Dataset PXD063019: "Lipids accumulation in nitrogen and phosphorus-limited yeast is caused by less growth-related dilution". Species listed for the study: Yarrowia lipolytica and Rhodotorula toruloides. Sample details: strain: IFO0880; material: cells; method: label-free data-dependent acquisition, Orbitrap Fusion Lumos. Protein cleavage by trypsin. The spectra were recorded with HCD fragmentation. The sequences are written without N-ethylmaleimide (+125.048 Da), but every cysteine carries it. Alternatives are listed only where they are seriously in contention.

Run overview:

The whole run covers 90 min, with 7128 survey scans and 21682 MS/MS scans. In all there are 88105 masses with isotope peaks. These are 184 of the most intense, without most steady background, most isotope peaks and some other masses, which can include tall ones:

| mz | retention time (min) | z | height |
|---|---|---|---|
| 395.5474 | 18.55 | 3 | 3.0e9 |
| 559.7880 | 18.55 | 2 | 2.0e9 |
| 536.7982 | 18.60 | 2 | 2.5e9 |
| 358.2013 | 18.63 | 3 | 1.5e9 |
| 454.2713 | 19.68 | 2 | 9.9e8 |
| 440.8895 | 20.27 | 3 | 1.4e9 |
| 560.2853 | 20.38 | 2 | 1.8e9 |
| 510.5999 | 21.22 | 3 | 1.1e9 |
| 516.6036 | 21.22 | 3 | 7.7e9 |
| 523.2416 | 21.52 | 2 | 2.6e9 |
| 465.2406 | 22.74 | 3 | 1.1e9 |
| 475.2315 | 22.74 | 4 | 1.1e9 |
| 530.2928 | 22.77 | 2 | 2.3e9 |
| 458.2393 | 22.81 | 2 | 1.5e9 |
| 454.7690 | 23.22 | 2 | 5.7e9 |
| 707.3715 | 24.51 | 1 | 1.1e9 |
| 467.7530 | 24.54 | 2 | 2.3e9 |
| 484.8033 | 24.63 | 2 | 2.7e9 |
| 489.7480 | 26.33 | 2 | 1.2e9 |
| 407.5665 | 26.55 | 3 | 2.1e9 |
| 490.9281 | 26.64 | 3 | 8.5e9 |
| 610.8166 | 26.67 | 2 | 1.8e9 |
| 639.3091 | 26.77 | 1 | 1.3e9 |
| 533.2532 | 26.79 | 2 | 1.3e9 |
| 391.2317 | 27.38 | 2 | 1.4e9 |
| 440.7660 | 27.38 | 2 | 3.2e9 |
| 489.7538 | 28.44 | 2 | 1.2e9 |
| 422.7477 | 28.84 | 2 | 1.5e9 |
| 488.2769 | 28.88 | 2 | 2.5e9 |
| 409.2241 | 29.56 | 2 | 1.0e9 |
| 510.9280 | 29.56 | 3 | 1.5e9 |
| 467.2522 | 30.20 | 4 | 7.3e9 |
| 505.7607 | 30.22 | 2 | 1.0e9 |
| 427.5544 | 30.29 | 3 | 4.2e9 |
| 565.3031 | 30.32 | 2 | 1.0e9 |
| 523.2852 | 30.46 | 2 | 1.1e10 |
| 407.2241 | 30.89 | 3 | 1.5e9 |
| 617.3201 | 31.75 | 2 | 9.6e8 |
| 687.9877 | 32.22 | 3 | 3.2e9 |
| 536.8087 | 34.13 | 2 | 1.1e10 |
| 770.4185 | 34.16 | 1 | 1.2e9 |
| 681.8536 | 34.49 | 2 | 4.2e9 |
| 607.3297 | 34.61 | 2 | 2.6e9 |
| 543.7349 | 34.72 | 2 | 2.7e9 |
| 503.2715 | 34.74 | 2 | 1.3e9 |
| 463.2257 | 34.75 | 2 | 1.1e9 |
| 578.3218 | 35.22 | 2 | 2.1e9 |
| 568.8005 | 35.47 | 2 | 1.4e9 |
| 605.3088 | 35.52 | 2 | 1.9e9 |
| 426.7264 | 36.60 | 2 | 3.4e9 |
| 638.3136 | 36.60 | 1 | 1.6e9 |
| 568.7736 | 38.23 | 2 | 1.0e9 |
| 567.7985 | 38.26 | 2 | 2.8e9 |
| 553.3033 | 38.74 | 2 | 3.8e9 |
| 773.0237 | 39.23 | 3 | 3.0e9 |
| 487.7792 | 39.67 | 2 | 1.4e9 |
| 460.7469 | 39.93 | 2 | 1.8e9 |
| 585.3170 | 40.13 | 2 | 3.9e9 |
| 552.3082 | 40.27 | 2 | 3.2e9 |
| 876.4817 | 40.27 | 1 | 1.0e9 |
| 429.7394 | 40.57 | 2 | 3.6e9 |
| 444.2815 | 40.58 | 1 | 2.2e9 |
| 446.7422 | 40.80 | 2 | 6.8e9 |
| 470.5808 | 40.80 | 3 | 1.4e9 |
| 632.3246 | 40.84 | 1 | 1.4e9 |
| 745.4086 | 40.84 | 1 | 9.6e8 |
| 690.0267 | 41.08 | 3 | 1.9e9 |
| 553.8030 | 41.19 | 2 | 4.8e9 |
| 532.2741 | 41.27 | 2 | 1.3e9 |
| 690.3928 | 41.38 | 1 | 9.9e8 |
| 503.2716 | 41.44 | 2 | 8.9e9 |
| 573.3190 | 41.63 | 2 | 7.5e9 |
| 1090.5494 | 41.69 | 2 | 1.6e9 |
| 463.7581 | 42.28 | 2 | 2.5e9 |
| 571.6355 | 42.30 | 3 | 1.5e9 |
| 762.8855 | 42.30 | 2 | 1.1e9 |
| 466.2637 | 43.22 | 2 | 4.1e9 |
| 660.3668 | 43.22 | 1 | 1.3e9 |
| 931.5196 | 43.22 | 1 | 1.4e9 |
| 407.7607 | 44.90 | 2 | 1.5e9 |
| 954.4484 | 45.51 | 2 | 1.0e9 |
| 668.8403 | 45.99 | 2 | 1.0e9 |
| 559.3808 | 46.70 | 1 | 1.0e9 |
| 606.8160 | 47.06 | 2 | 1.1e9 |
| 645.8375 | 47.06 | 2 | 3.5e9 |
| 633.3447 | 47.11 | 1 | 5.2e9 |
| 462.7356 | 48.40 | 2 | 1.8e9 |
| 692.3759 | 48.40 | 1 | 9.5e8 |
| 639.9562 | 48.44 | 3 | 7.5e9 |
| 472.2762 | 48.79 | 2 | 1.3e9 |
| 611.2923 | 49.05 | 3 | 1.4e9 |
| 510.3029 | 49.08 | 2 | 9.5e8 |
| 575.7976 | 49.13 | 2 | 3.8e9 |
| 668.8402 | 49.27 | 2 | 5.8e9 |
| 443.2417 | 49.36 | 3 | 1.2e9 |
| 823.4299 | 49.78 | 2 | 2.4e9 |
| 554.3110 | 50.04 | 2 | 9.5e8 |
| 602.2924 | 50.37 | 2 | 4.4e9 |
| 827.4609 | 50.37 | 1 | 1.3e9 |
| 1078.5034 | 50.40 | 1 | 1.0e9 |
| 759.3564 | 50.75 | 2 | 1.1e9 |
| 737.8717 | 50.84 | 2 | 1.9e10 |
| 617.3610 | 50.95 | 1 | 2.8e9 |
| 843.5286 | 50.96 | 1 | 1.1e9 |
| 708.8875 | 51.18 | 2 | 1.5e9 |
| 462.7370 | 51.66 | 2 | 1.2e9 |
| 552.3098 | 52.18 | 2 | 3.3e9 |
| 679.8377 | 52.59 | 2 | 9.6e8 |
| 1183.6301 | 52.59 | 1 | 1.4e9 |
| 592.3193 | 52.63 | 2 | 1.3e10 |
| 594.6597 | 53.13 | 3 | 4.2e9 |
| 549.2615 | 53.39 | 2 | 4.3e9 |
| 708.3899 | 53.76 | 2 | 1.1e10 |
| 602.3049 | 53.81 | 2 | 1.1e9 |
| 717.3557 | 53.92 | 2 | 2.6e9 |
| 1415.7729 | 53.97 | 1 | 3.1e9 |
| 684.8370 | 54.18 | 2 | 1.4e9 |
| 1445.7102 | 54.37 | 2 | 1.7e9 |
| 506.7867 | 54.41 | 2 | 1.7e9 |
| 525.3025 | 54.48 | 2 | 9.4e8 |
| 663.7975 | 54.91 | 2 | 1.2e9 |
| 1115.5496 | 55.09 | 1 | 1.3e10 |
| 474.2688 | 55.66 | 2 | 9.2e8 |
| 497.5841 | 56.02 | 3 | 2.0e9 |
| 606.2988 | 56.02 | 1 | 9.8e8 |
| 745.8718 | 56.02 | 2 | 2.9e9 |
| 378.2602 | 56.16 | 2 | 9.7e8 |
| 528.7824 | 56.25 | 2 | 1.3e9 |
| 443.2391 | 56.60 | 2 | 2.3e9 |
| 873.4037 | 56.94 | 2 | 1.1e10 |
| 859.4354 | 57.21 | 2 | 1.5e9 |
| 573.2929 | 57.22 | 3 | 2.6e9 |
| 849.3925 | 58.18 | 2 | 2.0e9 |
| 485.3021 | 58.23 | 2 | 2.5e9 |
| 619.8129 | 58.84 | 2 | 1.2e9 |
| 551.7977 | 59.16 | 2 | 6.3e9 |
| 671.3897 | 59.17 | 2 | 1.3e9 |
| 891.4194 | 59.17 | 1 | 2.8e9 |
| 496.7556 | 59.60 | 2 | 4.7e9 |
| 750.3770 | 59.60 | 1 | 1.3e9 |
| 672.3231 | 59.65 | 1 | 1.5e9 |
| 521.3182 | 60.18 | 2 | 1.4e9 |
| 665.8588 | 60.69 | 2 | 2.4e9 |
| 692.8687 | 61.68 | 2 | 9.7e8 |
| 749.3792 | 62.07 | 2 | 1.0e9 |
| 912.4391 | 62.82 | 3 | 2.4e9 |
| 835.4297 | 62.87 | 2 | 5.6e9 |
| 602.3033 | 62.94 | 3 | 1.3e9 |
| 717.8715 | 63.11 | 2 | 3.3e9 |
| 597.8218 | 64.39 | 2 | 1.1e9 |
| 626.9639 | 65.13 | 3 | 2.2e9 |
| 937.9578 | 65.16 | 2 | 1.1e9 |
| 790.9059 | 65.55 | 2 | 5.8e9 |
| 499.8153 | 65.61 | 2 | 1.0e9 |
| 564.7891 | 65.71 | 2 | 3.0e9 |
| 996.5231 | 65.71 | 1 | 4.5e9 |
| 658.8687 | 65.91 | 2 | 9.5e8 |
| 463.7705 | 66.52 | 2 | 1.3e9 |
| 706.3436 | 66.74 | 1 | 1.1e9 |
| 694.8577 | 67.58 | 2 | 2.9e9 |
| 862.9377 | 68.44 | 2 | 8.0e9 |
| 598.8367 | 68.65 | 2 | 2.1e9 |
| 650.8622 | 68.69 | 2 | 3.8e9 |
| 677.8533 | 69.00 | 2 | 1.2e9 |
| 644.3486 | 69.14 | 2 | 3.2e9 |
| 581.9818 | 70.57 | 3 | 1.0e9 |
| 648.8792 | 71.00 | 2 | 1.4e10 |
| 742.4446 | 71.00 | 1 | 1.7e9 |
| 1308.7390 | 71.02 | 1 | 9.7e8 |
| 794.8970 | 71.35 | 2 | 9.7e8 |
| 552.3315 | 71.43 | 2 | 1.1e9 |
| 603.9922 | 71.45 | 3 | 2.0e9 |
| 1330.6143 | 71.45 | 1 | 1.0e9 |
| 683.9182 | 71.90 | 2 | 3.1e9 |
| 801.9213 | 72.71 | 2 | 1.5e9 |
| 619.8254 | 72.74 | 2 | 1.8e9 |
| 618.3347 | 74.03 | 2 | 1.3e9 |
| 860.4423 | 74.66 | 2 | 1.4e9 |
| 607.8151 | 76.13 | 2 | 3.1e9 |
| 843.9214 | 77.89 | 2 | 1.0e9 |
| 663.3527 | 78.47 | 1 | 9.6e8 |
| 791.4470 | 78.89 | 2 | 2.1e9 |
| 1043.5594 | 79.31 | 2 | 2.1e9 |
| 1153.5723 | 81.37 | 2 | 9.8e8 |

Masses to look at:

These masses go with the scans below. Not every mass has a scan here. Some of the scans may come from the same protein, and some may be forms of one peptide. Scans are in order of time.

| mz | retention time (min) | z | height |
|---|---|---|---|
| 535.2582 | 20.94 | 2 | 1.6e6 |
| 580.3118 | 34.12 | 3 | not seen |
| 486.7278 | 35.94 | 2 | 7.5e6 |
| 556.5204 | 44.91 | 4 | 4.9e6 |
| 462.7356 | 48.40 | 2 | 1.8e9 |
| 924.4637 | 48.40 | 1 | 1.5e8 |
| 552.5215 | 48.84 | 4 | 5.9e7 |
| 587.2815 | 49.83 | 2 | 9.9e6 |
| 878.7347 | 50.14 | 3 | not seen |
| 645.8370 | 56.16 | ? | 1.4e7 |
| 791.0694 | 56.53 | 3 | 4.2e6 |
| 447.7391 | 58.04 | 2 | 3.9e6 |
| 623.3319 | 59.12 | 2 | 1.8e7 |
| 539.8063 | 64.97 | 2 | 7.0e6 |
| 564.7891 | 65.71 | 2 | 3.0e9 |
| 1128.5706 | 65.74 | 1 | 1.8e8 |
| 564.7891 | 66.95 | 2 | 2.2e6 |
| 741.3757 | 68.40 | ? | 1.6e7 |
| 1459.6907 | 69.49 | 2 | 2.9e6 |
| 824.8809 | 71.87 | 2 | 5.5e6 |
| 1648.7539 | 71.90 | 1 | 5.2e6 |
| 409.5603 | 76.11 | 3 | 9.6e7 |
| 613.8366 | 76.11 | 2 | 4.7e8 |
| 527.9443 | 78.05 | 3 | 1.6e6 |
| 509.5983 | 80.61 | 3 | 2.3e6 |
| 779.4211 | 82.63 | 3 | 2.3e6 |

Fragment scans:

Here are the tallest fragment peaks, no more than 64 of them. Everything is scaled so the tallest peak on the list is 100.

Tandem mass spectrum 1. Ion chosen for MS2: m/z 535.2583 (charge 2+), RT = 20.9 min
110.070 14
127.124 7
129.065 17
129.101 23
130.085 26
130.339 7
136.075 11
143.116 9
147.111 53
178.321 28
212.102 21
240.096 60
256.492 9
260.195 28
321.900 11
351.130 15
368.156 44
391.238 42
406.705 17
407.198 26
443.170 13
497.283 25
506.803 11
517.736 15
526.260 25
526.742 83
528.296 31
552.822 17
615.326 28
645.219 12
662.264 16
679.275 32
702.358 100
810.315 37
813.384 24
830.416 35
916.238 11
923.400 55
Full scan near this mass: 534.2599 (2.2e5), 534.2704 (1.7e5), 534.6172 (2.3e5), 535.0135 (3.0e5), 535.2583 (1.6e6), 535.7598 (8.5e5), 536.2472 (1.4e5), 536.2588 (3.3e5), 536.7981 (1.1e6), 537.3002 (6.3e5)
First choice: [-17.0265]-QQQSSHMLK 99%
Marked peaks: 147.111 is y1, 260.195 is y2, 391.238 is y3, 528.296 is y4, 615.326 is y5, 702.358 is y6, 830.416 is y7, 240.096 is b2, 368.156 is b3, 679.275 is b6, 810.315 is b7, 923.400 is b8, 129.101 is y1-H2O, 130.085 is y1-NH3, 813.384 is y7-NH3, 406.705 is y7-H2O++, 407.198 is y7-NH3++, 351.130 is b3-NH3, 212.102 is a2, 526.742 is parent-NH3++, 443.170 is internal SSHM, 110.070 is immonium H

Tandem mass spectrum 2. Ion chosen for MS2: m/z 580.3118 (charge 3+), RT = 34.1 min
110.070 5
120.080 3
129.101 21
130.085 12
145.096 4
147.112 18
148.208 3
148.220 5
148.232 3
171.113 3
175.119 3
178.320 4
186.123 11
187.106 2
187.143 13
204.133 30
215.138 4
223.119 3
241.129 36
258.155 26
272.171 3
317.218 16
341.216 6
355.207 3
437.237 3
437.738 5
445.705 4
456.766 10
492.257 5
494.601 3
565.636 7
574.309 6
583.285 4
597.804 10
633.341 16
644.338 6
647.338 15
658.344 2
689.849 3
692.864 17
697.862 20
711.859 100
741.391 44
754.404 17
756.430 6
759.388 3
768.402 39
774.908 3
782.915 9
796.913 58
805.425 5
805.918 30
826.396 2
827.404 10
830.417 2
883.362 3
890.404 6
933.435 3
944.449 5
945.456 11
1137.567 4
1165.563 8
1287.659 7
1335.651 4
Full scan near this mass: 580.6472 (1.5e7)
First choice: TRPPPYDRPNVELGK 99%
Marked peaks: 147.112 is y1, 204.133 is y2, 317.218 is y3, 756.430 is y7, 456.766 is y8++, 1287.659 is y11, 644.338 is y11++, 692.864 is y12++, 741.391 is y13++, 258.155 is b2, 355.207 is b3, 827.404 is b7, 492.257 is b8++, 597.804 is b10++, 647.338 is b11++, 711.859 is b12++, 768.402 is b13++, 796.913 is b14++, 129.101 is y1-H2O, 130.085 is y1-NH3, 186.123 is y2-H2O, 187.106 is y2-NH3, 241.129 is b2-NH3, 574.309 is parent-H2O+++, 171.113 is internal LG

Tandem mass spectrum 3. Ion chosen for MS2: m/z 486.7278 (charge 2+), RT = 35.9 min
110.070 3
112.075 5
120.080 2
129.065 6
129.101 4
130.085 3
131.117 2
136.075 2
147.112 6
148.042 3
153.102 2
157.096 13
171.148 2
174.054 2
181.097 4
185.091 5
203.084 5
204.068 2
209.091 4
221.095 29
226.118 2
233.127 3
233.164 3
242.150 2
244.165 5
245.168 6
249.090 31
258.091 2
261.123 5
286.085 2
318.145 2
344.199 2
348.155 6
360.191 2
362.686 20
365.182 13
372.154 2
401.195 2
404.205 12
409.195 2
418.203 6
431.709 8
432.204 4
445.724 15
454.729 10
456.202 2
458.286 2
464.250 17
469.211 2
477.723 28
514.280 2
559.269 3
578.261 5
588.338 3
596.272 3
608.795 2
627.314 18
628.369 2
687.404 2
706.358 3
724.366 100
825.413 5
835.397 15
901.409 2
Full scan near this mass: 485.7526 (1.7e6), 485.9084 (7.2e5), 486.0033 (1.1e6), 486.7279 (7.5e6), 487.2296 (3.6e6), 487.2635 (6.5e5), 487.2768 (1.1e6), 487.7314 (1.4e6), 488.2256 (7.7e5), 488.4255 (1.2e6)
First choice: M[+15.9949]TPYVW[+31.9898]K 90%
Marked peaks: 147.112 is y1, 365.182 is y2, 464.250 is y3, 627.314 is y4, 724.366 is y5, 362.686 is y5++, 825.413 is y6, 249.090 is b2, 129.101 is y1-H2O, 130.085 is y1-NH3, 348.155 is y2-NH3, 404.205 is y6-H2O++, 185.091 is b2-CH4SO, 221.095 is a2, 318.145 is a3, 454.729 is parent-CH4SO++, 477.723 is parent-H2O++, 233.127 is internal PY-CO, 261.123 is internal PY, 360.191 is internal PYV, 578.261 is internal PYVW[+31.9898], 136.075 is immonium Y

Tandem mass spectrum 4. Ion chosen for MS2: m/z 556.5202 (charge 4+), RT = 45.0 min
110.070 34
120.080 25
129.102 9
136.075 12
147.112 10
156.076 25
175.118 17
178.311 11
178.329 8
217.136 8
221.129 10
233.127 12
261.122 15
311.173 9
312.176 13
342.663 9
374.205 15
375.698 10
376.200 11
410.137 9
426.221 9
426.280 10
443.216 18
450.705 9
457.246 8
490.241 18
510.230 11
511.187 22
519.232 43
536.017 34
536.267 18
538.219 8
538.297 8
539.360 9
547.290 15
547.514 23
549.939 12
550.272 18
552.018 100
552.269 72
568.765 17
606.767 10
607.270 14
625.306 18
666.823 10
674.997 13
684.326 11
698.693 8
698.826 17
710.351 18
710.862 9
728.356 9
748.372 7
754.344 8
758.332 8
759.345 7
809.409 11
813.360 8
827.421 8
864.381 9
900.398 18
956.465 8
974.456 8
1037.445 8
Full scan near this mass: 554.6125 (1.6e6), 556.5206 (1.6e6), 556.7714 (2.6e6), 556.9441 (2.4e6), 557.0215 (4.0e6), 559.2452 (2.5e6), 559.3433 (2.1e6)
First choice: EALREEVM[+15.9949]LVHSEGHWER 99%
Marked peaks: 175.118 is y1, 490.241 is y3, 684.326 is y5, 342.663 is y5++, 813.360 is y6, 900.398 is y7, 450.705 is y7++, 1037.445 is y8, 519.232 is y8++, 568.765 is y9++, 625.306 is y10++, 698.826 is y11++, 748.372 is y12++, 674.997 is y16+++, 728.356 is b6, 827.421 is b7, 974.456 is b8, 510.230 is y8-H2O++, 666.823 is y11-CH4SO++, 710.351 is b6-H2O, 809.409 is b7-H2O, 956.465 is b8-H2O, 552.018 is parent-H2O++++, 552.269 is parent-NH3++++, 110.070 is immonium H

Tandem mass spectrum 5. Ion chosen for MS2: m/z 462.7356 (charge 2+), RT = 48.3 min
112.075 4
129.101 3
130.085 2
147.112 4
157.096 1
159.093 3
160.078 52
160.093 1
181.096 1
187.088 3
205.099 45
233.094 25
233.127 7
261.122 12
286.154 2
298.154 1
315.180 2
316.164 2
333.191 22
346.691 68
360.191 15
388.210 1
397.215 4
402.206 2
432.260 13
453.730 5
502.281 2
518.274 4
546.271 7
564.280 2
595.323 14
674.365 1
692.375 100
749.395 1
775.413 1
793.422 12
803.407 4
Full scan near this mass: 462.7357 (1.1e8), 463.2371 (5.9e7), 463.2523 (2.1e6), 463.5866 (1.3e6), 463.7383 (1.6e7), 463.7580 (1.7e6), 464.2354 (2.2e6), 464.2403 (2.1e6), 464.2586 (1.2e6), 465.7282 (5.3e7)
First choice: MTPYVWK 98%
Marked peaks: 147.112 is y1, 333.191 is y2, 432.260 is y3, 595.323 is y4, 692.375 is y5, 346.691 is y5++, 793.422 is y6, 397.215 is y6++, 233.094 is b2, 129.101 is y1-H2O, 130.085 is y1-NH3, 315.180 is y2-H2O, 316.164 is y2-NH3, 775.413 is y6-H2O, 388.210 is y6-H2O++, 205.099 is a2, 453.730 is parent-H2O++, 233.127 is internal PY-CO, 261.122 is internal PY, 286.154 is internal VW, 360.191 is internal PYV, 546.271 is internal PYVW, 159.093 is immonium W

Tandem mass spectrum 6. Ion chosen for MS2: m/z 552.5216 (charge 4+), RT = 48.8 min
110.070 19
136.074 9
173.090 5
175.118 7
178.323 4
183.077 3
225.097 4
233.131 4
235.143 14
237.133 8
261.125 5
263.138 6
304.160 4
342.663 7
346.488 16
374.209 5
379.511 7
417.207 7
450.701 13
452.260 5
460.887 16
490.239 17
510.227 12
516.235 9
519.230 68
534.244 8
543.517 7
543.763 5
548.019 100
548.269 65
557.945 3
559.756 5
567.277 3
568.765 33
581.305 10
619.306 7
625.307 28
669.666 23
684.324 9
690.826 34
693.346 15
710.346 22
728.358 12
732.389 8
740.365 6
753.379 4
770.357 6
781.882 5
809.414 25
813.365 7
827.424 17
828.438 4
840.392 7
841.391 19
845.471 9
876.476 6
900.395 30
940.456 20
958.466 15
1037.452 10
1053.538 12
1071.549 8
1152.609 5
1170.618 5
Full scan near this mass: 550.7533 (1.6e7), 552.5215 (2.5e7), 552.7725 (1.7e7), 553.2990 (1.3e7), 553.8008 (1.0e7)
Compared with scan 4, this peptide measures about 15.99 Da lighter. Recurring here: that scan's y5++, y6, y7, y7++, y8, y8++, y9++ and y10++. Shifted by that mass, divided by the ion's charge: that scan's b8 to 958.466, y11++ to 690.826, y12++ to 740.365, y16+++ to 669.666.
First choice: EALREEVMLVHSEGHWER 99%
Marked peaks: 175.118 is y1, 304.160 is y2, 490.239 is y3, 684.324 is y5, 342.663 is y5++, 813.365 is y6, 900.395 is y7, 450.701 is y7++, 1037.452 is y8, 519.230 is y8++, 346.488 is y8+++, 568.765 is y9++, 379.511 is y9+++, 625.307 is y10++, 417.207 is y10+++, 690.826 is y11++, 460.887 is y11+++, 740.365 is y12++, 669.666 is y16+++, 693.346 is y17+++, 728.358 is b6, 827.424 is b7, 958.466 is b8, 1071.549 is b9, 1170.618 is b10, 510.227 is y8-H2O++, 559.756 is y9-H2O++, 183.077 is b2-H2O, 452.260 is b4-H2O, 581.305 is b5-H2O, 710.346 is b6-H2O, 809.414 is b7-H2O, 940.456 is b8-H2O, 1053.538 is b9-H2O, 1152.609 is b10-H2O, 753.379 is b13-H2O++, 781.882 is b14-H2O++, 173.090 is a2, 548.019 is parent-H2O++++, 548.269 is parent-NH3++++, 225.097 is internal HS, 237.133 is internal VH, 110.070 is immonium H
Likely also present: M[+15.9949]LLIGDSGVGK, 2+, precursor 553.30. Ions: 261.125 is b2, 374.209 is b3, 619.306 is y7, 732.389 is y8, 845.471 is y9

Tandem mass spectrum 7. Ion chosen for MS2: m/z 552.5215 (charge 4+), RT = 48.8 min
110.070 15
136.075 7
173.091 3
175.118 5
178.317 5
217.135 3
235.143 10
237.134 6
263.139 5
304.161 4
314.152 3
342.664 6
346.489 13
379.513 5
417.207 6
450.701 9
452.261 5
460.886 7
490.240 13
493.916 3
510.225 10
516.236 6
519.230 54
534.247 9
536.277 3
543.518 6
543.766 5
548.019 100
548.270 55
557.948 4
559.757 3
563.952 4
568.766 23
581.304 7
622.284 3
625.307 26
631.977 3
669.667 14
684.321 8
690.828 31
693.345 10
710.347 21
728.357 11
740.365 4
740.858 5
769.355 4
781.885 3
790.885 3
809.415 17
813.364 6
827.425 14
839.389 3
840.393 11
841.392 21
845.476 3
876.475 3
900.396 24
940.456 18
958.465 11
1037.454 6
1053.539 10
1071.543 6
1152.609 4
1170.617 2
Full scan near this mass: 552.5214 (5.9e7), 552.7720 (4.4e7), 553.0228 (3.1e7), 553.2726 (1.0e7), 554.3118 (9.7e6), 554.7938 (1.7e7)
The same precursor as scan 6 and at about the same time. Shared peaks include that scan's y9+++, y10++, y10+++, y11++, y11+++, y12++, y16+++ and y17+++.
First choice: EALREEVMLVHSEGHWER 99%
Marked peaks: 175.118 is y1, 304.161 is y2, 490.240 is y3, 314.152 is y4++, 684.321 is y5, 342.664 is y5++, 813.364 is y6, 900.396 is y7, 450.701 is y7++, 1037.454 is y8, 519.230 is y8++, 346.489 is y8+++, 568.766 is y9++, 379.513 is y9+++, 625.307 is y10++, 417.207 is y10+++, 690.828 is y11++, 460.886 is y11+++, 740.365 is y12++, 631.977 is y15+++, 669.667 is y16+++, 693.345 is y17+++, 728.357 is b6, 827.425 is b7, 958.465 is b8, 1071.543 is b9, 536.277 is b9++, 1170.617 is b10, 790.885 is b14++, 510.225 is y8-H2O++, 559.757 is y9-H2O++, 452.261 is b4-H2O, 581.304 is b5-H2O, 710.347 is b6-H2O, 809.415 is b7-H2O, 940.456 is b8-H2O, 1053.539 is b9-H2O, 1152.609 is b10-H2O, 781.885 is b14-H2O++, 173.091 is a2, 548.019 is parent-H2O++++, 548.270 is parent-NH3++++, 237.134 is internal VH, 110.070 is immonium H

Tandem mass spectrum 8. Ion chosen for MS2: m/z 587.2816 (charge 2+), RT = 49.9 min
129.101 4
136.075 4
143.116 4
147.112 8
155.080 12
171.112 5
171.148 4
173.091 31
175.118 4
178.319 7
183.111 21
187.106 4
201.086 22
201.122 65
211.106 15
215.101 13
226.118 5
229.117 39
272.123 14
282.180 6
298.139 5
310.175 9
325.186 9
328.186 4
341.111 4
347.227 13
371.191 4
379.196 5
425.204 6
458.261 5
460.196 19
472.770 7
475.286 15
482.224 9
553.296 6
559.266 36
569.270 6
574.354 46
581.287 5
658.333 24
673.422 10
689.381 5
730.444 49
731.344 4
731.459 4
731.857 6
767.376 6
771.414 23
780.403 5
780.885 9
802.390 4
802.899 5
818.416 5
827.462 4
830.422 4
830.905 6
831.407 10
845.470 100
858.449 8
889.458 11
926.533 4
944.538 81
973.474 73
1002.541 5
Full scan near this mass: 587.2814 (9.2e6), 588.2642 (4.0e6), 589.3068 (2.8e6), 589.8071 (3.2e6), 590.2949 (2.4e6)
First choice: AEN[+0.9840]SLVVGCR 99%
Marked peaks: 175.118 is y1, 460.196 is y3, 559.266 is y4, 658.333 is y5, 771.414 is y6, 858.449 is y7, 973.474 is y8, 201.086 is b2, 173.091 is a2

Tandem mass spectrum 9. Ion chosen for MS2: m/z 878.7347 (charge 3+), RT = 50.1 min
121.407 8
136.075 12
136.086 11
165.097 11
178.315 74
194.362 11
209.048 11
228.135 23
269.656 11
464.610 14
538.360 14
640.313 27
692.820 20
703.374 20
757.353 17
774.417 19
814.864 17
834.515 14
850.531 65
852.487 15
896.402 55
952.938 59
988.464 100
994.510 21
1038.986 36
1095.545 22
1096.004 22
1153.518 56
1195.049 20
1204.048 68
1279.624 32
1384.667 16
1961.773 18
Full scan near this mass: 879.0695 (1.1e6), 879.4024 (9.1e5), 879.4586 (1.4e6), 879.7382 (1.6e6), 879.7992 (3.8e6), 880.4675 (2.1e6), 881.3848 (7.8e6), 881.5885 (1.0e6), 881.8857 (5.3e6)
First choice: AGVTDNTAIYDESW[+15.9949]TGYASRPESK 75%; else anything else 25%
Marked peaks: 703.374 is y6, 774.417 is y7, 994.510 is y9, 1095.545 is y10, 1384.667 is y12, 692.820 is y12++, 757.353 is y13++, 814.864 is y14++, 896.402 is y15++, 952.938 is y16++, 988.464 is y17++, 1038.986 is y18++, 1096.004 is y19++, 1153.518 is y20++, 1204.048 is y21++, 228.135 is b3, 1279.624 is y11-H2O, 640.313 is y11-H2O++, 1195.049 is y21-H2O++, 136.075 is immonium Y

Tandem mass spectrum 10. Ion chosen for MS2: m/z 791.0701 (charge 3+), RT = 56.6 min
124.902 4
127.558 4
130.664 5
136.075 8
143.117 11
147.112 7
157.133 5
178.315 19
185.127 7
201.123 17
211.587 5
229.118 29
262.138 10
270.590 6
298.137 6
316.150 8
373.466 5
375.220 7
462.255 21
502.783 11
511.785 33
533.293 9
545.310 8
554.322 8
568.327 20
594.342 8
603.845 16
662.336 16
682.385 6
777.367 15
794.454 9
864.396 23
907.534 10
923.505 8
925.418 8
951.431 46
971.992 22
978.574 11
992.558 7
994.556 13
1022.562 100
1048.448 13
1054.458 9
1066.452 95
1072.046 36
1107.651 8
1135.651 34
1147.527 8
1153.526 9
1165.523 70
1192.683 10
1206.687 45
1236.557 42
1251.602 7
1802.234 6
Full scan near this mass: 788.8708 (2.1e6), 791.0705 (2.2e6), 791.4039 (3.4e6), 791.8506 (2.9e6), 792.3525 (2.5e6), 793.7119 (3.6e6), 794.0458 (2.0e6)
First choice: VESLPRPATAIAVDSSDEASLDK 99%
Marked peaks: 147.112 is y1, 262.138 is y2, 375.220 is y3, 462.255 is y4, 533.293 is y5, 662.336 is y6, 777.367 is y7, 864.396 is y8, 951.431 is y9, 1066.452 is y10, 1165.523 is y11, 1236.557 is y12, 971.992 is y19++, 1072.046 is y21++, 229.118 is b2, 316.150 is b3, 682.385 is b6, 1022.562 is b10, 511.785 is b10++, 1135.651 is b11, 568.327 is b11++, 1206.687 is b12, 603.845 is b12++, 1048.448 is y10-H2O, 298.137 is b3-H2O, 502.783 is b10-H2O++, 201.123 is a2, 1107.651 is a11, 157.133 is internal AI-CO, 185.127 is internal AI

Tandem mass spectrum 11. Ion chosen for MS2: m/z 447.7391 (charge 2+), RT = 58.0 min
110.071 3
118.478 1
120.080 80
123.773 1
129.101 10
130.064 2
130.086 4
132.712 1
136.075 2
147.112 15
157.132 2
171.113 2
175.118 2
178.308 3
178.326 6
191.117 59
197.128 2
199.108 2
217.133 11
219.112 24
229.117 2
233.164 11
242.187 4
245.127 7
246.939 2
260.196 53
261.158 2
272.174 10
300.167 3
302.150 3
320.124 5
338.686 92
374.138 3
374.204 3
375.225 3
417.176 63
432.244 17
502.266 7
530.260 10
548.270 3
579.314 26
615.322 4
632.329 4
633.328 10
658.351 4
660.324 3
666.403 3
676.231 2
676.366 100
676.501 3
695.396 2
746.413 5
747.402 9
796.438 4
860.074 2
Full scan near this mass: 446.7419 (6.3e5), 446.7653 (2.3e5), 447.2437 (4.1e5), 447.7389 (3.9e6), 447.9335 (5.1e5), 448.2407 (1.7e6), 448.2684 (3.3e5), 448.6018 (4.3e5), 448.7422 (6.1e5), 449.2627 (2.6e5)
First choice: FAPFGDIK 99%
Marked peaks: 147.112 is y1, 260.196 is y2, 375.225 is y3, 432.244 is y4, 579.314 is y5, 676.366 is y6, 338.686 is y6++, 747.402 is y7, 374.204 is y7++, 219.112 is b2, 129.101 is y1-H2O, 130.086 is y1-NH3, 242.187 is y2-H2O, 658.351 is y6-H2O, 191.117 is a2, 217.133 is internal PF-CO, 229.117 is internal DI, 245.127 is internal PF, 302.150 is internal PFG, 320.124 is internal FGD, 417.176 is internal PFGD, 530.260 is internal PFGDI, 120.080 is immonium F

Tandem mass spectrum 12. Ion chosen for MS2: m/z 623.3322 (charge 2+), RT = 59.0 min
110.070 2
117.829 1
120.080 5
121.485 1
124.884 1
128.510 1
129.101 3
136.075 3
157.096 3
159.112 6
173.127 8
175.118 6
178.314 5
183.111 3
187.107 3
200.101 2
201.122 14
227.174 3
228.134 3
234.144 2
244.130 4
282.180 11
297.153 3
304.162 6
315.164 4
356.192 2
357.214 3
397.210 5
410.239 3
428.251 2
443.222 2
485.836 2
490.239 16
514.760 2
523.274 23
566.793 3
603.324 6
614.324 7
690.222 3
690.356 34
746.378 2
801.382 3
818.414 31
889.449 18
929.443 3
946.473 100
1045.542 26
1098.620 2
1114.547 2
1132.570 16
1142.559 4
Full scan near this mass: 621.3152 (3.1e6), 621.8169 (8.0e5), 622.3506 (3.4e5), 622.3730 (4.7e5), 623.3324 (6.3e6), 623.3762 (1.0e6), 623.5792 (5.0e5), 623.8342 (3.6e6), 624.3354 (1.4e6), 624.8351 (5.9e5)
First choice: LSVGAQSLWER 99%
Marked peaks: 175.118 is y1, 304.162 is y2, 490.239 is y3, 603.324 is y4, 690.356 is y5, 818.414 is y6, 889.449 is y7, 946.473 is y8, 1045.542 is y9, 523.274 is y9++, 1132.570 is y10, 566.793 is y10++, 201.122 is b2, 357.214 is b4, 428.251 is b5, 801.382 is y6-NH3, 929.443 is y8-NH3, 514.760 is y9-NH3++, 1114.547 is y10-H2O, 183.111 is b2-H2O, 282.180 is b3-H2O, 410.239 is b5-H2O, 173.127 is a2, 614.324 is parent-H2O++, 129.101 is internal VG-CO, 157.096 is internal VG, 159.112 is internal SV-CO, 187.107 is internal SV, 200.101 is internal AQ, 228.134 is internal VGA, 244.130 is internal SVG, 315.164 is internal SVGA, 356.192 is internal VGAQ

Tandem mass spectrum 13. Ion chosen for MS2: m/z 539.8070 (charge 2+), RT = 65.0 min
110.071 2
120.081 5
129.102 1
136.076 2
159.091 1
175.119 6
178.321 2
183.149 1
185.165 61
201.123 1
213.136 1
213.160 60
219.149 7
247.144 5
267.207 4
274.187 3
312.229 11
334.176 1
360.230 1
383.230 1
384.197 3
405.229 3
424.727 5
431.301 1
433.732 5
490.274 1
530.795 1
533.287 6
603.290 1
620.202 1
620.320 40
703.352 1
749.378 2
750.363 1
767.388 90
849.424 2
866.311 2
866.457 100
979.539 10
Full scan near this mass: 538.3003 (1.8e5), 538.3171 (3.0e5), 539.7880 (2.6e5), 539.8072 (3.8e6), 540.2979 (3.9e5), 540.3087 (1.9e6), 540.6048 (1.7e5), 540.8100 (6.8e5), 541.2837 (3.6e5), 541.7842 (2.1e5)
First choice: VLVFSQMVR 99%
Marked peaks: 175.119 is y1, 274.187 is y2, 405.229 is y3, 533.287 is y4, 620.320 is y5, 767.388 is y6, 384.197 is y6++, 866.457 is y7, 433.732 is y7++, 979.539 is y8, 490.274 is y8++, 213.160 is b2, 312.229 is b3, 603.290 is y5-NH3, 749.378 is y6-H2O, 750.363 is y6-NH3, 849.424 is y7-NH3, 424.727 is y7-H2O++, 185.165 is a2, 219.149 is internal VF-CO, 247.144 is internal VF, 334.176 is internal VFS, 360.230 is internal LVF, 120.081 is immonium F

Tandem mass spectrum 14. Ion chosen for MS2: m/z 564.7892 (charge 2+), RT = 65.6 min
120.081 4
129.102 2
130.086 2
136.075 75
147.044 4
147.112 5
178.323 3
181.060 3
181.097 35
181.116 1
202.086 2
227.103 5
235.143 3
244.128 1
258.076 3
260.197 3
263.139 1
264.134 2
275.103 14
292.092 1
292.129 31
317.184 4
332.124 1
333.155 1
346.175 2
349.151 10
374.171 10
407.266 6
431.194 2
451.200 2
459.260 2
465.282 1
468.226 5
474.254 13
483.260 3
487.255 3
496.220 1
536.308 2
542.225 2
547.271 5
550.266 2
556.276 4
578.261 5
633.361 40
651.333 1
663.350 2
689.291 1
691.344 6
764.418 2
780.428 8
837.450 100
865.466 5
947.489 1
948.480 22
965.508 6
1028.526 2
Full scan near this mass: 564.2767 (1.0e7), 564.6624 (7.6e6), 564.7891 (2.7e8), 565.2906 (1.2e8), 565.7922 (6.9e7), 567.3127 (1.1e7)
First choice: YQGFPEFIK 99%
Marked peaks: 147.112 is y1, 260.197 is y2, 407.266 is y3, 536.308 is y4, 633.361 is y5, 317.184 is y5++, 780.428 is y6, 837.450 is y7, 965.508 is y8, 483.260 is y8++, 292.129 is b2, 349.151 is b3, 496.220 is b4, 129.102 is y1-H2O, 130.086 is y1-NH3, 948.480 is y8-NH3, 474.254 is y8-H2O++, 275.103 is b2-NH3, 332.124 is b3-NH3, 264.134 is a2, 468.226 is a4, 556.276 is parent-NH3++, 227.103 is internal PE, 333.155 is internal QGF, 374.171 is internal FPE, 431.194 is internal GFPE, 487.255 is internal PEFI, 120.081 is immonium F, 136.075 is immonium Y
Likely also present: VYTLFLDEK, 2+, precursor 564.30. Ions: 263.139 is b2, 651.333 is y5, 764.418 is y6, 865.466 is y7, 1028.526 is y8

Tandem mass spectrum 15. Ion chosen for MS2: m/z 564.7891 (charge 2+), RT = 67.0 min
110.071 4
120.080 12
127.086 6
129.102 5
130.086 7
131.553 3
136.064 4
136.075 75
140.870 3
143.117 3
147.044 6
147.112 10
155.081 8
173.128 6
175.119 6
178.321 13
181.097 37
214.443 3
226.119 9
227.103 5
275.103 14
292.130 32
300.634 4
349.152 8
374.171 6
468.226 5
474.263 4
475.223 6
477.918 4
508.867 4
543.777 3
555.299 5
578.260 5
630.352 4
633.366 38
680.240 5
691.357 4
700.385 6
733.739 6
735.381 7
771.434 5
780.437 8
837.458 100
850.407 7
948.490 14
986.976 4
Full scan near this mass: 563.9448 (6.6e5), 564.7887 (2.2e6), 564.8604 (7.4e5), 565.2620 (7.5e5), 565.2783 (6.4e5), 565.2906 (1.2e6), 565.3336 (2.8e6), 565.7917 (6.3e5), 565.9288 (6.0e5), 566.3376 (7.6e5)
Same precursor as scan 14. Shared peaks include scan 14's b2, b3, y1, y5, y6 and y7.
First choice: YQGFPEFIK 95%
Marked peaks: 147.112 is y1, 633.366 is y5, 780.437 is y6, 837.458 is y7, 292.130 is b2, 349.152 is b3, 129.102 is y1-H2O, 130.086 is y1-NH3, 948.490 is y8-NH3, 474.263 is y8-H2O++, 275.103 is b2-NH3, 227.103 is internal PE, 374.171 is internal FPE, 120.080 is immonium F, 136.075 is immonium Y

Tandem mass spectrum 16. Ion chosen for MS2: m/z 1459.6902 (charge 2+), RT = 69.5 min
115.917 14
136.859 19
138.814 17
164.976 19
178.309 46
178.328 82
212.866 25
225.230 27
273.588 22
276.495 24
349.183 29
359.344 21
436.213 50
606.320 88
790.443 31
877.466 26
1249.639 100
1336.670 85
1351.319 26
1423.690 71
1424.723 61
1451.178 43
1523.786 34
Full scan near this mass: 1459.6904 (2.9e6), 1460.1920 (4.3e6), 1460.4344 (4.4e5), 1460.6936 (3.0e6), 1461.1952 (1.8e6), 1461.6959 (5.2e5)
First choice: AGTAGGSLFGAGDGNYVSSPSSTSALGLSSSR 90%
Marked peaks: 349.183 is y3, 436.213 is y4, 606.320 is y6, 790.443 is y8, 877.466 is y9, 1249.639 is y13, 1336.670 is y14, 1423.690 is y15, 1451.178 is parent-NH3++

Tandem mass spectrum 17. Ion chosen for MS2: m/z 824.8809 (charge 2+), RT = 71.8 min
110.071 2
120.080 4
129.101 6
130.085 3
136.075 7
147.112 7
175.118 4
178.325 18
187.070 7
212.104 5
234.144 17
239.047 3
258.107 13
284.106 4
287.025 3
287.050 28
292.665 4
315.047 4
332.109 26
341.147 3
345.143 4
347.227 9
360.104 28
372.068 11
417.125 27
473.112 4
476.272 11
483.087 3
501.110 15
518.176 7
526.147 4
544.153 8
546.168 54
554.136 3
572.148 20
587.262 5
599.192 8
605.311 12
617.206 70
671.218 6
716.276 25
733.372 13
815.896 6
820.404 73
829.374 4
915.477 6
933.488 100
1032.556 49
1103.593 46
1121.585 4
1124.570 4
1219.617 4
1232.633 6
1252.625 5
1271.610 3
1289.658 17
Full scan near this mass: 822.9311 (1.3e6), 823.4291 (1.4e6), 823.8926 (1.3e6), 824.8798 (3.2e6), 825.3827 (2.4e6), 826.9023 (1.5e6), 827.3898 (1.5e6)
First choice: CMGEAVLSQEELSK 99%
Marked peaks: 147.112 is y1, 234.144 is y2, 347.227 is y3, 476.272 is y4, 605.311 is y5, 733.372 is y6, 820.404 is y7, 933.488 is y8, 1032.556 is y9, 1103.593 is y10, 1232.633 is y11, 1289.658 is y12, 360.104 is b2, 417.125 is b3, 546.168 is b4, 617.206 is b5, 716.276 is b6, 129.101 is y1-H2O, 130.085 is y1-NH3, 915.477 is y8-H2O, 599.192 is b5-H2O, 332.109 is a2, 518.176 is a4, 187.070 is internal GE, 258.107 is internal QE

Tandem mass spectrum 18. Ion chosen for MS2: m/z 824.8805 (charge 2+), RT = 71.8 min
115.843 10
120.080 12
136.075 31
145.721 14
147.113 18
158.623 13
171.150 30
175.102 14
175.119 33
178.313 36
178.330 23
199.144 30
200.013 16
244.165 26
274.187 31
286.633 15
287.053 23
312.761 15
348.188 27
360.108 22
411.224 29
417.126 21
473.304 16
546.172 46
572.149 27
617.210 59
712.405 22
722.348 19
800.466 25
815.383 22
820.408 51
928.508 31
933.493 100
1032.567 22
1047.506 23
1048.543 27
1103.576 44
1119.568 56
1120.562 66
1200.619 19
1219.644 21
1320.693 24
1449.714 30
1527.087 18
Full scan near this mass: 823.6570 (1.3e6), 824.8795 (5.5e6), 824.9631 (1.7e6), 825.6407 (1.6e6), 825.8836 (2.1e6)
Same precursor as scan 17 and at about the same time. The peaks in common include scan 17's b3, b4, b5, y1, y7, y8, y9 and y10.
First choice: CMGEAVLSQEELSK 99%
Marked peaks: 147.113 is y1, 820.408 is y7, 933.493 is y8, 1032.567 is y9, 1103.576 is y10, 360.108 is b2, 417.126 is b3, 546.172 is b4, 617.210 is b5

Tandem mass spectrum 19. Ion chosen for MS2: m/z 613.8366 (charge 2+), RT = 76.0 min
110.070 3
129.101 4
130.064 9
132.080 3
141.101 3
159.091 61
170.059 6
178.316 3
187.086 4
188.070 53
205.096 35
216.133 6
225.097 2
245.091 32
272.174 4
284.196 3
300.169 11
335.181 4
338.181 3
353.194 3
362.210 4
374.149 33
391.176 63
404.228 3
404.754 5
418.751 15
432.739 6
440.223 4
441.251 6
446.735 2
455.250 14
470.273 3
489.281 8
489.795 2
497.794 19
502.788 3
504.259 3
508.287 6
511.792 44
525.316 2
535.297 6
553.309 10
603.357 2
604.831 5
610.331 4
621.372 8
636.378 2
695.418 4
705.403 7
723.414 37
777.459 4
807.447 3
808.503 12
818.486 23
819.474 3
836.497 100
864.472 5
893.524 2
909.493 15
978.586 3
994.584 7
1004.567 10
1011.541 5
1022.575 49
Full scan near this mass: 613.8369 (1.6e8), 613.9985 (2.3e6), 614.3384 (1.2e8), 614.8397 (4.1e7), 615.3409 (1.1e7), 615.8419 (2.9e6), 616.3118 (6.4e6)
First choice: SKHSIGLIWW 99%
Marked peaks: 205.096 is y1, 391.176 is y2, 504.259 is y3, 1011.541 is y8, 216.133 is b2, 353.194 is b3, 440.223 is b4, 553.309 is b5, 610.331 is b6, 723.414 is b7, 362.210 is b7++, 836.497 is b8, 418.751 is b8++, 1022.575 is b9, 511.792 is b9++, 187.086 is y1-H2O, 335.181 is b3-H2O, 535.297 is b5-H2O, 705.403 is b7-H2O, 818.486 is b8-H2O, 819.474 is b8-NH3, 1004.567 is b9-H2O, 502.788 is b9-H2O++, 525.316 is a5, 695.418 is a7, 808.503 is a8, 994.584 is a9, 604.831 is parent-H2O++, 225.097 is internal HS, 272.174 is internal IW-CO, 284.196 is internal IGL, 300.169 is internal IW, 338.181 is internal HSI, 470.273 is internal GLIW, 110.070 is immonium H, 159.091 is immonium W

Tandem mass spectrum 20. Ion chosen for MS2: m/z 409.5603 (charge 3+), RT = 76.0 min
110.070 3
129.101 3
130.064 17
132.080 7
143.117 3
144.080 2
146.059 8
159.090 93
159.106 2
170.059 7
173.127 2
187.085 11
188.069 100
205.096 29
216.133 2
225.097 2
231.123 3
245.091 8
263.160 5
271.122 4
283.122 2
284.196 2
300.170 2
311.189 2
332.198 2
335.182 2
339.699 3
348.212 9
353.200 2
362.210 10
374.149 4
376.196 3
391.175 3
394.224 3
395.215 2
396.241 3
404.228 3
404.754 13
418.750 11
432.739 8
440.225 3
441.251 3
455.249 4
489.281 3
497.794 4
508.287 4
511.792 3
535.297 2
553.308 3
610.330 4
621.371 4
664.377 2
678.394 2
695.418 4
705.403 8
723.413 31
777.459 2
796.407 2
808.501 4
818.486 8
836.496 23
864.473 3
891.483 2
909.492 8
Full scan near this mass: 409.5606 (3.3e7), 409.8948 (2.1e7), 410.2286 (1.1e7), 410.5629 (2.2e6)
The same neutral mass as scan 19, at another charge and at about the same time. Shared peaks include that scan's b6, b7, b7++, b8, b8++, b9++, y1 and y2.
First choice: SKHSIGLIWW 99%
Marked peaks: 205.096 is y1, 391.175 is y2, 216.133 is b2, 440.225 is b4, 553.308 is b5, 610.330 is b6, 723.413 is b7, 362.210 is b7++, 836.496 is b8, 418.750 is b8++, 511.792 is b9++, 187.085 is y1-H2O, 335.182 is b3-H2O, 535.297 is b5-H2O, 705.403 is b7-H2O, 818.486 is b8-H2O, 695.418 is a7, 808.501 is a8, 225.097 is internal HS, 284.196 is internal IGL, 300.170 is internal IW, 110.070 is immonium H, 159.090 is immonium W

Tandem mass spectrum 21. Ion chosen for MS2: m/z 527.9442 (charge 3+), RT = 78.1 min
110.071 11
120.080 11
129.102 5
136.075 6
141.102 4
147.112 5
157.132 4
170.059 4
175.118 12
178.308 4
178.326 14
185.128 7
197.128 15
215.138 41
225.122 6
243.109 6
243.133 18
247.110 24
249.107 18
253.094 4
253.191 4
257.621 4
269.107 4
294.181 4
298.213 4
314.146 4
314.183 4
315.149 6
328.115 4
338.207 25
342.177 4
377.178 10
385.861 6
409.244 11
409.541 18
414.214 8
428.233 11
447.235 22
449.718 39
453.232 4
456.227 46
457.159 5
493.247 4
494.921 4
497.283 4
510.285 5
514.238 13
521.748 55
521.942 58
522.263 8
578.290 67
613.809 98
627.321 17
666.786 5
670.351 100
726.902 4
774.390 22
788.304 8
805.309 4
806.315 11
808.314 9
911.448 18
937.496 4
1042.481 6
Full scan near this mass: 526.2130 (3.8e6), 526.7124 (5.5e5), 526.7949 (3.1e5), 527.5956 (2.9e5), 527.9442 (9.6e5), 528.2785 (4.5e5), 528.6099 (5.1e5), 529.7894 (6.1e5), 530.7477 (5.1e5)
First choice: ELLALMHFLHSDR 99%
Marked peaks: 175.118 is y1, 377.178 is y3, 514.238 is y4, 257.621 is y4++, 627.321 is y5, 774.390 is y6, 911.448 is y7, 456.227 is y7++, 1042.481 is y8, 521.748 is y8++, 578.290 is y9++, 613.809 is y10++, 409.541 is y10+++, 670.351 is y11++, 447.235 is y11+++, 243.133 is b2, 249.107 is y4-NH3++, 225.122 is b2-H2O, 338.207 is b3-H2O, 409.244 is b4-H2O, 937.496 is b8-H2O, 215.138 is a2, 521.942 is parent-H2O+++, 157.132 is internal LA-CO, 185.128 is internal LA, 269.107 is internal MH, 298.213 is internal LLA, 110.071 is immonium H, 120.080 is immonium F

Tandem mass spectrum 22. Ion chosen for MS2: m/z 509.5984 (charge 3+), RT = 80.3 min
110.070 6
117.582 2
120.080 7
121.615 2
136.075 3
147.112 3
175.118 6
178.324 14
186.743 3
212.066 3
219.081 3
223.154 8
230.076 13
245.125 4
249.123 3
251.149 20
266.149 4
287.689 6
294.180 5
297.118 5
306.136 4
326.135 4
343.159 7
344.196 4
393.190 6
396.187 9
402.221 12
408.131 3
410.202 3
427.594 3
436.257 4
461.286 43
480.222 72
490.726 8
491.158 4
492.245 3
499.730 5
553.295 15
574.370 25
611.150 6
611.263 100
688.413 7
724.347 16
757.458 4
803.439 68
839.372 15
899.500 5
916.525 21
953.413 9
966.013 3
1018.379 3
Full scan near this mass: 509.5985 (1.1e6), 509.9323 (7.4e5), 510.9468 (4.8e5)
First choice: HLPLINDLMSMSR 99%
Marked peaks: 175.118 is y1, 393.190 is y3, 480.222 is y4, 611.263 is y5, 306.136 is y5++, 724.347 is y6, 839.372 is y7, 953.413 is y8, 251.149 is b2, 461.286 is b4, 574.370 is b5, 287.689 is b5++, 688.413 is b6, 803.439 is b7, 402.221 is b7++, 916.525 is b8, 245.125 is y2-NH3, 899.500 is b8-NH3, 223.154 is a2, 219.081 is internal MS, 230.076 is internal ND, 343.159 is internal IND, 553.295 is internal PLIND, 110.070 is immonium H

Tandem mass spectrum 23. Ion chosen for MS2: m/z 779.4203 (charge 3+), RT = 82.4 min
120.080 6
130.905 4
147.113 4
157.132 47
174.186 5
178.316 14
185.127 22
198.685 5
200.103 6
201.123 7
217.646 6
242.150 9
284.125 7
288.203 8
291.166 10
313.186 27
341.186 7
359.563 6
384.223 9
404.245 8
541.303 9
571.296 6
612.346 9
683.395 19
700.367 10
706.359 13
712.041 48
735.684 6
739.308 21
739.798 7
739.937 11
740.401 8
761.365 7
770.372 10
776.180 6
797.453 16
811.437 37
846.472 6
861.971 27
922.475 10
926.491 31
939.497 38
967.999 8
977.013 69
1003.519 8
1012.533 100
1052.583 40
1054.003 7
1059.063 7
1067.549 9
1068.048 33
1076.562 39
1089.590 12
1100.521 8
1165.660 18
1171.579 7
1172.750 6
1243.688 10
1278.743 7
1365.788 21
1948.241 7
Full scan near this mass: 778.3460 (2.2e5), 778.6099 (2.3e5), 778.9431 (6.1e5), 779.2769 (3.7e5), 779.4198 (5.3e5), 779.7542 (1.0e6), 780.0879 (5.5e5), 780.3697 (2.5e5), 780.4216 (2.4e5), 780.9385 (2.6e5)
First choice: ALQATEEDISLLLQAQAHIGSK 99%
Marked peaks: 147.113 is y1, 291.166 is y3, 404.245 is y4, 541.303 is y5, 612.346 is y6, 740.401 is y7, 811.437 is y8, 939.497 is y9, 1052.583 is y10, 1165.660 is y11, 1278.743 is y12, 1365.788 is y13, 683.395 is y13++, 739.937 is y14++, 797.453 is y15++, 861.971 is y16++, 926.491 is y17++, 977.013 is y18++, 1012.533 is y19++, 1076.562 is y20++, 185.127 is b2, 313.186 is b3, 384.223 is b4, 1171.579 is b11, 922.475 is y9-NH3, 967.999 is y18-H2O++, 1003.519 is y19-H2O++, 1067.549 is y20-H2O++, 1068.048 is y20-NH3++, 157.132 is a2, 200.103 is internal QA, 201.123 is internal IS, 242.150 is internal LQ

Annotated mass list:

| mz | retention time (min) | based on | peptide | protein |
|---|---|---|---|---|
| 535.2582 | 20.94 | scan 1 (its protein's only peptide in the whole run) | [-17.0265]-QQQSSHMLK | BY PROTMAP: gi|472587229|gb|EMS24728.1| regulator of G protein signaling [Rhodosporidium toruloides NP11] gi|647401153|emb|CDR47189.1| RHTO0S14e00474g1_1 [Rhodosporidium toruloides] (A0A0K3CAC6) (rests on one peptide) |
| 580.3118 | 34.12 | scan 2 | TRPPPYDRPNVELGK | histone deacetylase (A0A061ARW6) |
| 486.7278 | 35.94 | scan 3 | M[+15.9949]TPYVW[+31.9898]K | Small ribosomal subunit protein uS2 (A0A061AVR2) |
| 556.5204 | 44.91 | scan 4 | EALREEVM[+15.9949]LVHSEGHWER | histone deacetylase (A0A061ARW6) |
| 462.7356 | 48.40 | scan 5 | MTPYVWK | Small ribosomal subunit protein uS2 (A0A061AVR2) |
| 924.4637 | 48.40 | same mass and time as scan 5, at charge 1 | MTPYVWK | Small ribosomal subunit protein uS2 (A0A061AVR2) |
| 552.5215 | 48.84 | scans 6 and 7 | EALREEVMLVHSEGHWER | histone deacetylase (A0A061ARW6) |
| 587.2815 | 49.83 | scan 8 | AEN[+0.9840]SLVVGCR | Saccharopine dehydrogenase [NADP(+), L-glutamate-forming] (A0A2T0A4G7) |
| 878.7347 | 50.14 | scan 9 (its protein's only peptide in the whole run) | AGVTDNTAIYDESW[+15.9949]TGYASRPESK (uncertain) | BY PROTMAP: gi|647397094|emb|CDR39862.1| RHTO0S04e11056g1_1 [Rhodosporidium toruloides] (A0A0K3CJA5), if the peptide is right (rests on one peptide) |
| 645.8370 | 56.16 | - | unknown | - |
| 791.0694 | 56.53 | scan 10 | VESLPRPATAIAVDSSDEASLDK | Saccharopine dehydrogenase [NADP(+), L-glutamate-forming] (A0A2T0A4G7) |
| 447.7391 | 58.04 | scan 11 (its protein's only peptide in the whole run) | FAPFGDIK | BY PROTMAP: gi|472582406|gb|EMS20092.1| RNA recognition motif domain containing protein [Rhodosporidium toruloides NP11] gi|647402466|emb|CDR48722.1| RHTO0S19e03246g1_1 [Rhodosporidium toruloides] (A0A0K3CQ26) (rests on one peptide) |
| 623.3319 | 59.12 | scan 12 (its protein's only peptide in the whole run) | LSVGAQSLWER | FGENESH: predicted gene_12.306 protein (A0A0K3CPA6) (rests on one peptide) |
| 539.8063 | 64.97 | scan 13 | VLVFSQMVR | BY PROTMAP: gi|472586536|gb|EMS24055.1| ATP-dependent DNA helicase Hrp3 [Rhodosporidium toruloides NP11] gi|647397939|emb|CDR41387.1| RHTO0S06e01398g1_1 [Rhodosporidium toruloides] (A0A0K3C841) |
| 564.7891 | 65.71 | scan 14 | YQGFPEFIK | Saccharopine dehydrogenase [NADP(+), L-glutamate-forming] (A0A2T0A4G7) |
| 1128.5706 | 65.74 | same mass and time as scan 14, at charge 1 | YQGFPEFIK | Saccharopine dehydrogenase [NADP(+), L-glutamate-forming] (A0A2T0A4G7) |
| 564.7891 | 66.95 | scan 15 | YQGFPEFIK | Saccharopine dehydrogenase [NADP(+), L-glutamate-forming] (A0A2T0A4G7) |
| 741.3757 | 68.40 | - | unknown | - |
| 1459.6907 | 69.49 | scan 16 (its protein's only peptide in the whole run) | AGTAGGSLFGAGDGNYVSSPSSTSALGLSSSR | Uncharacterized protein (A0A2T0A272) (rests on one peptide) |
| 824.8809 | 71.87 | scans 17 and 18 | CMGEAVLSQEELSK | histone deacetylase (A0A061ARW6) |
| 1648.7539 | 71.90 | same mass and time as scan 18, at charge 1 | CMGEAVLSQEELSK | histone deacetylase (A0A061ARW6) |
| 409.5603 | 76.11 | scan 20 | SKHSIGLIWW | Small ribosomal subunit protein uS2 (A0A061AVR2) |
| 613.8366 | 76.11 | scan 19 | SKHSIGLIWW | Small ribosomal subunit protein uS2 (A0A061AVR2) |
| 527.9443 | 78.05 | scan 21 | ELLALMHFLHSDR | BY PROTMAP: gi|472586536|gb|EMS24055.1| ATP-dependent DNA helicase Hrp3 [Rhodosporidium toruloides NP11] gi|647397939|emb|CDR41387.1| RHTO0S06e01398g1_1 [Rhodosporidium toruloides] (A0A0K3C841) |
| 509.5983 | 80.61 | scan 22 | HLPLINDLMSMSR | Saccharopine dehydrogenase [NADP(+), L-glutamate-forming] (A0A2T0A4G7) |
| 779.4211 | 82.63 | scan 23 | ALQATEEDISLLLQAQAHIGSK | Small ribosomal subunit protein uS2 (A0A061AVR2) |

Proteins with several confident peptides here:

- Scans 2, 4, 6, 7, 17 and 18: 3 peptides of histone deacetylase (RHTO0S_04e11804g, A0A061ARW6). These scans cover residues 109-123, 235-252 and 551-564 of its 881 residues.
- Scans 3, 5, 19, 20 and 23: 3 peptides of Small ribosomal subunit protein uS2 (FGENESH: predicted gene_3.346, A0A061AVR2). These scans cover residues 9-30, 36-42 and 169-178 of its 293 residues.
- Scans 8, 10, 14, 15 and 22: 4 peptides of Saccharopine dehydrogenase [NADP(+), L-glutamate-forming] (AAT19DRAFT_16833, A0A2T0A4G7). These scans cover residues 207-219, 322-331, 340-362 and 546-554 of its 750 residues.
- Scans 13 and 21: 2 peptides of BY PROTMAP: gi|472586536|gb|EMS24055.1| ATP-dependent DNA helicase Hrp3 [Rhodosporidium toruloides NP11] gi|647397939|emb|CDR41387.1| RHTO0S06e01398g1_1 [Rhodosporidium toruloides] (FGENESH: predicted gene_2.58, A0A0K3C841). These scans cover residues 677-689 and 828-836 of its 1636 residues.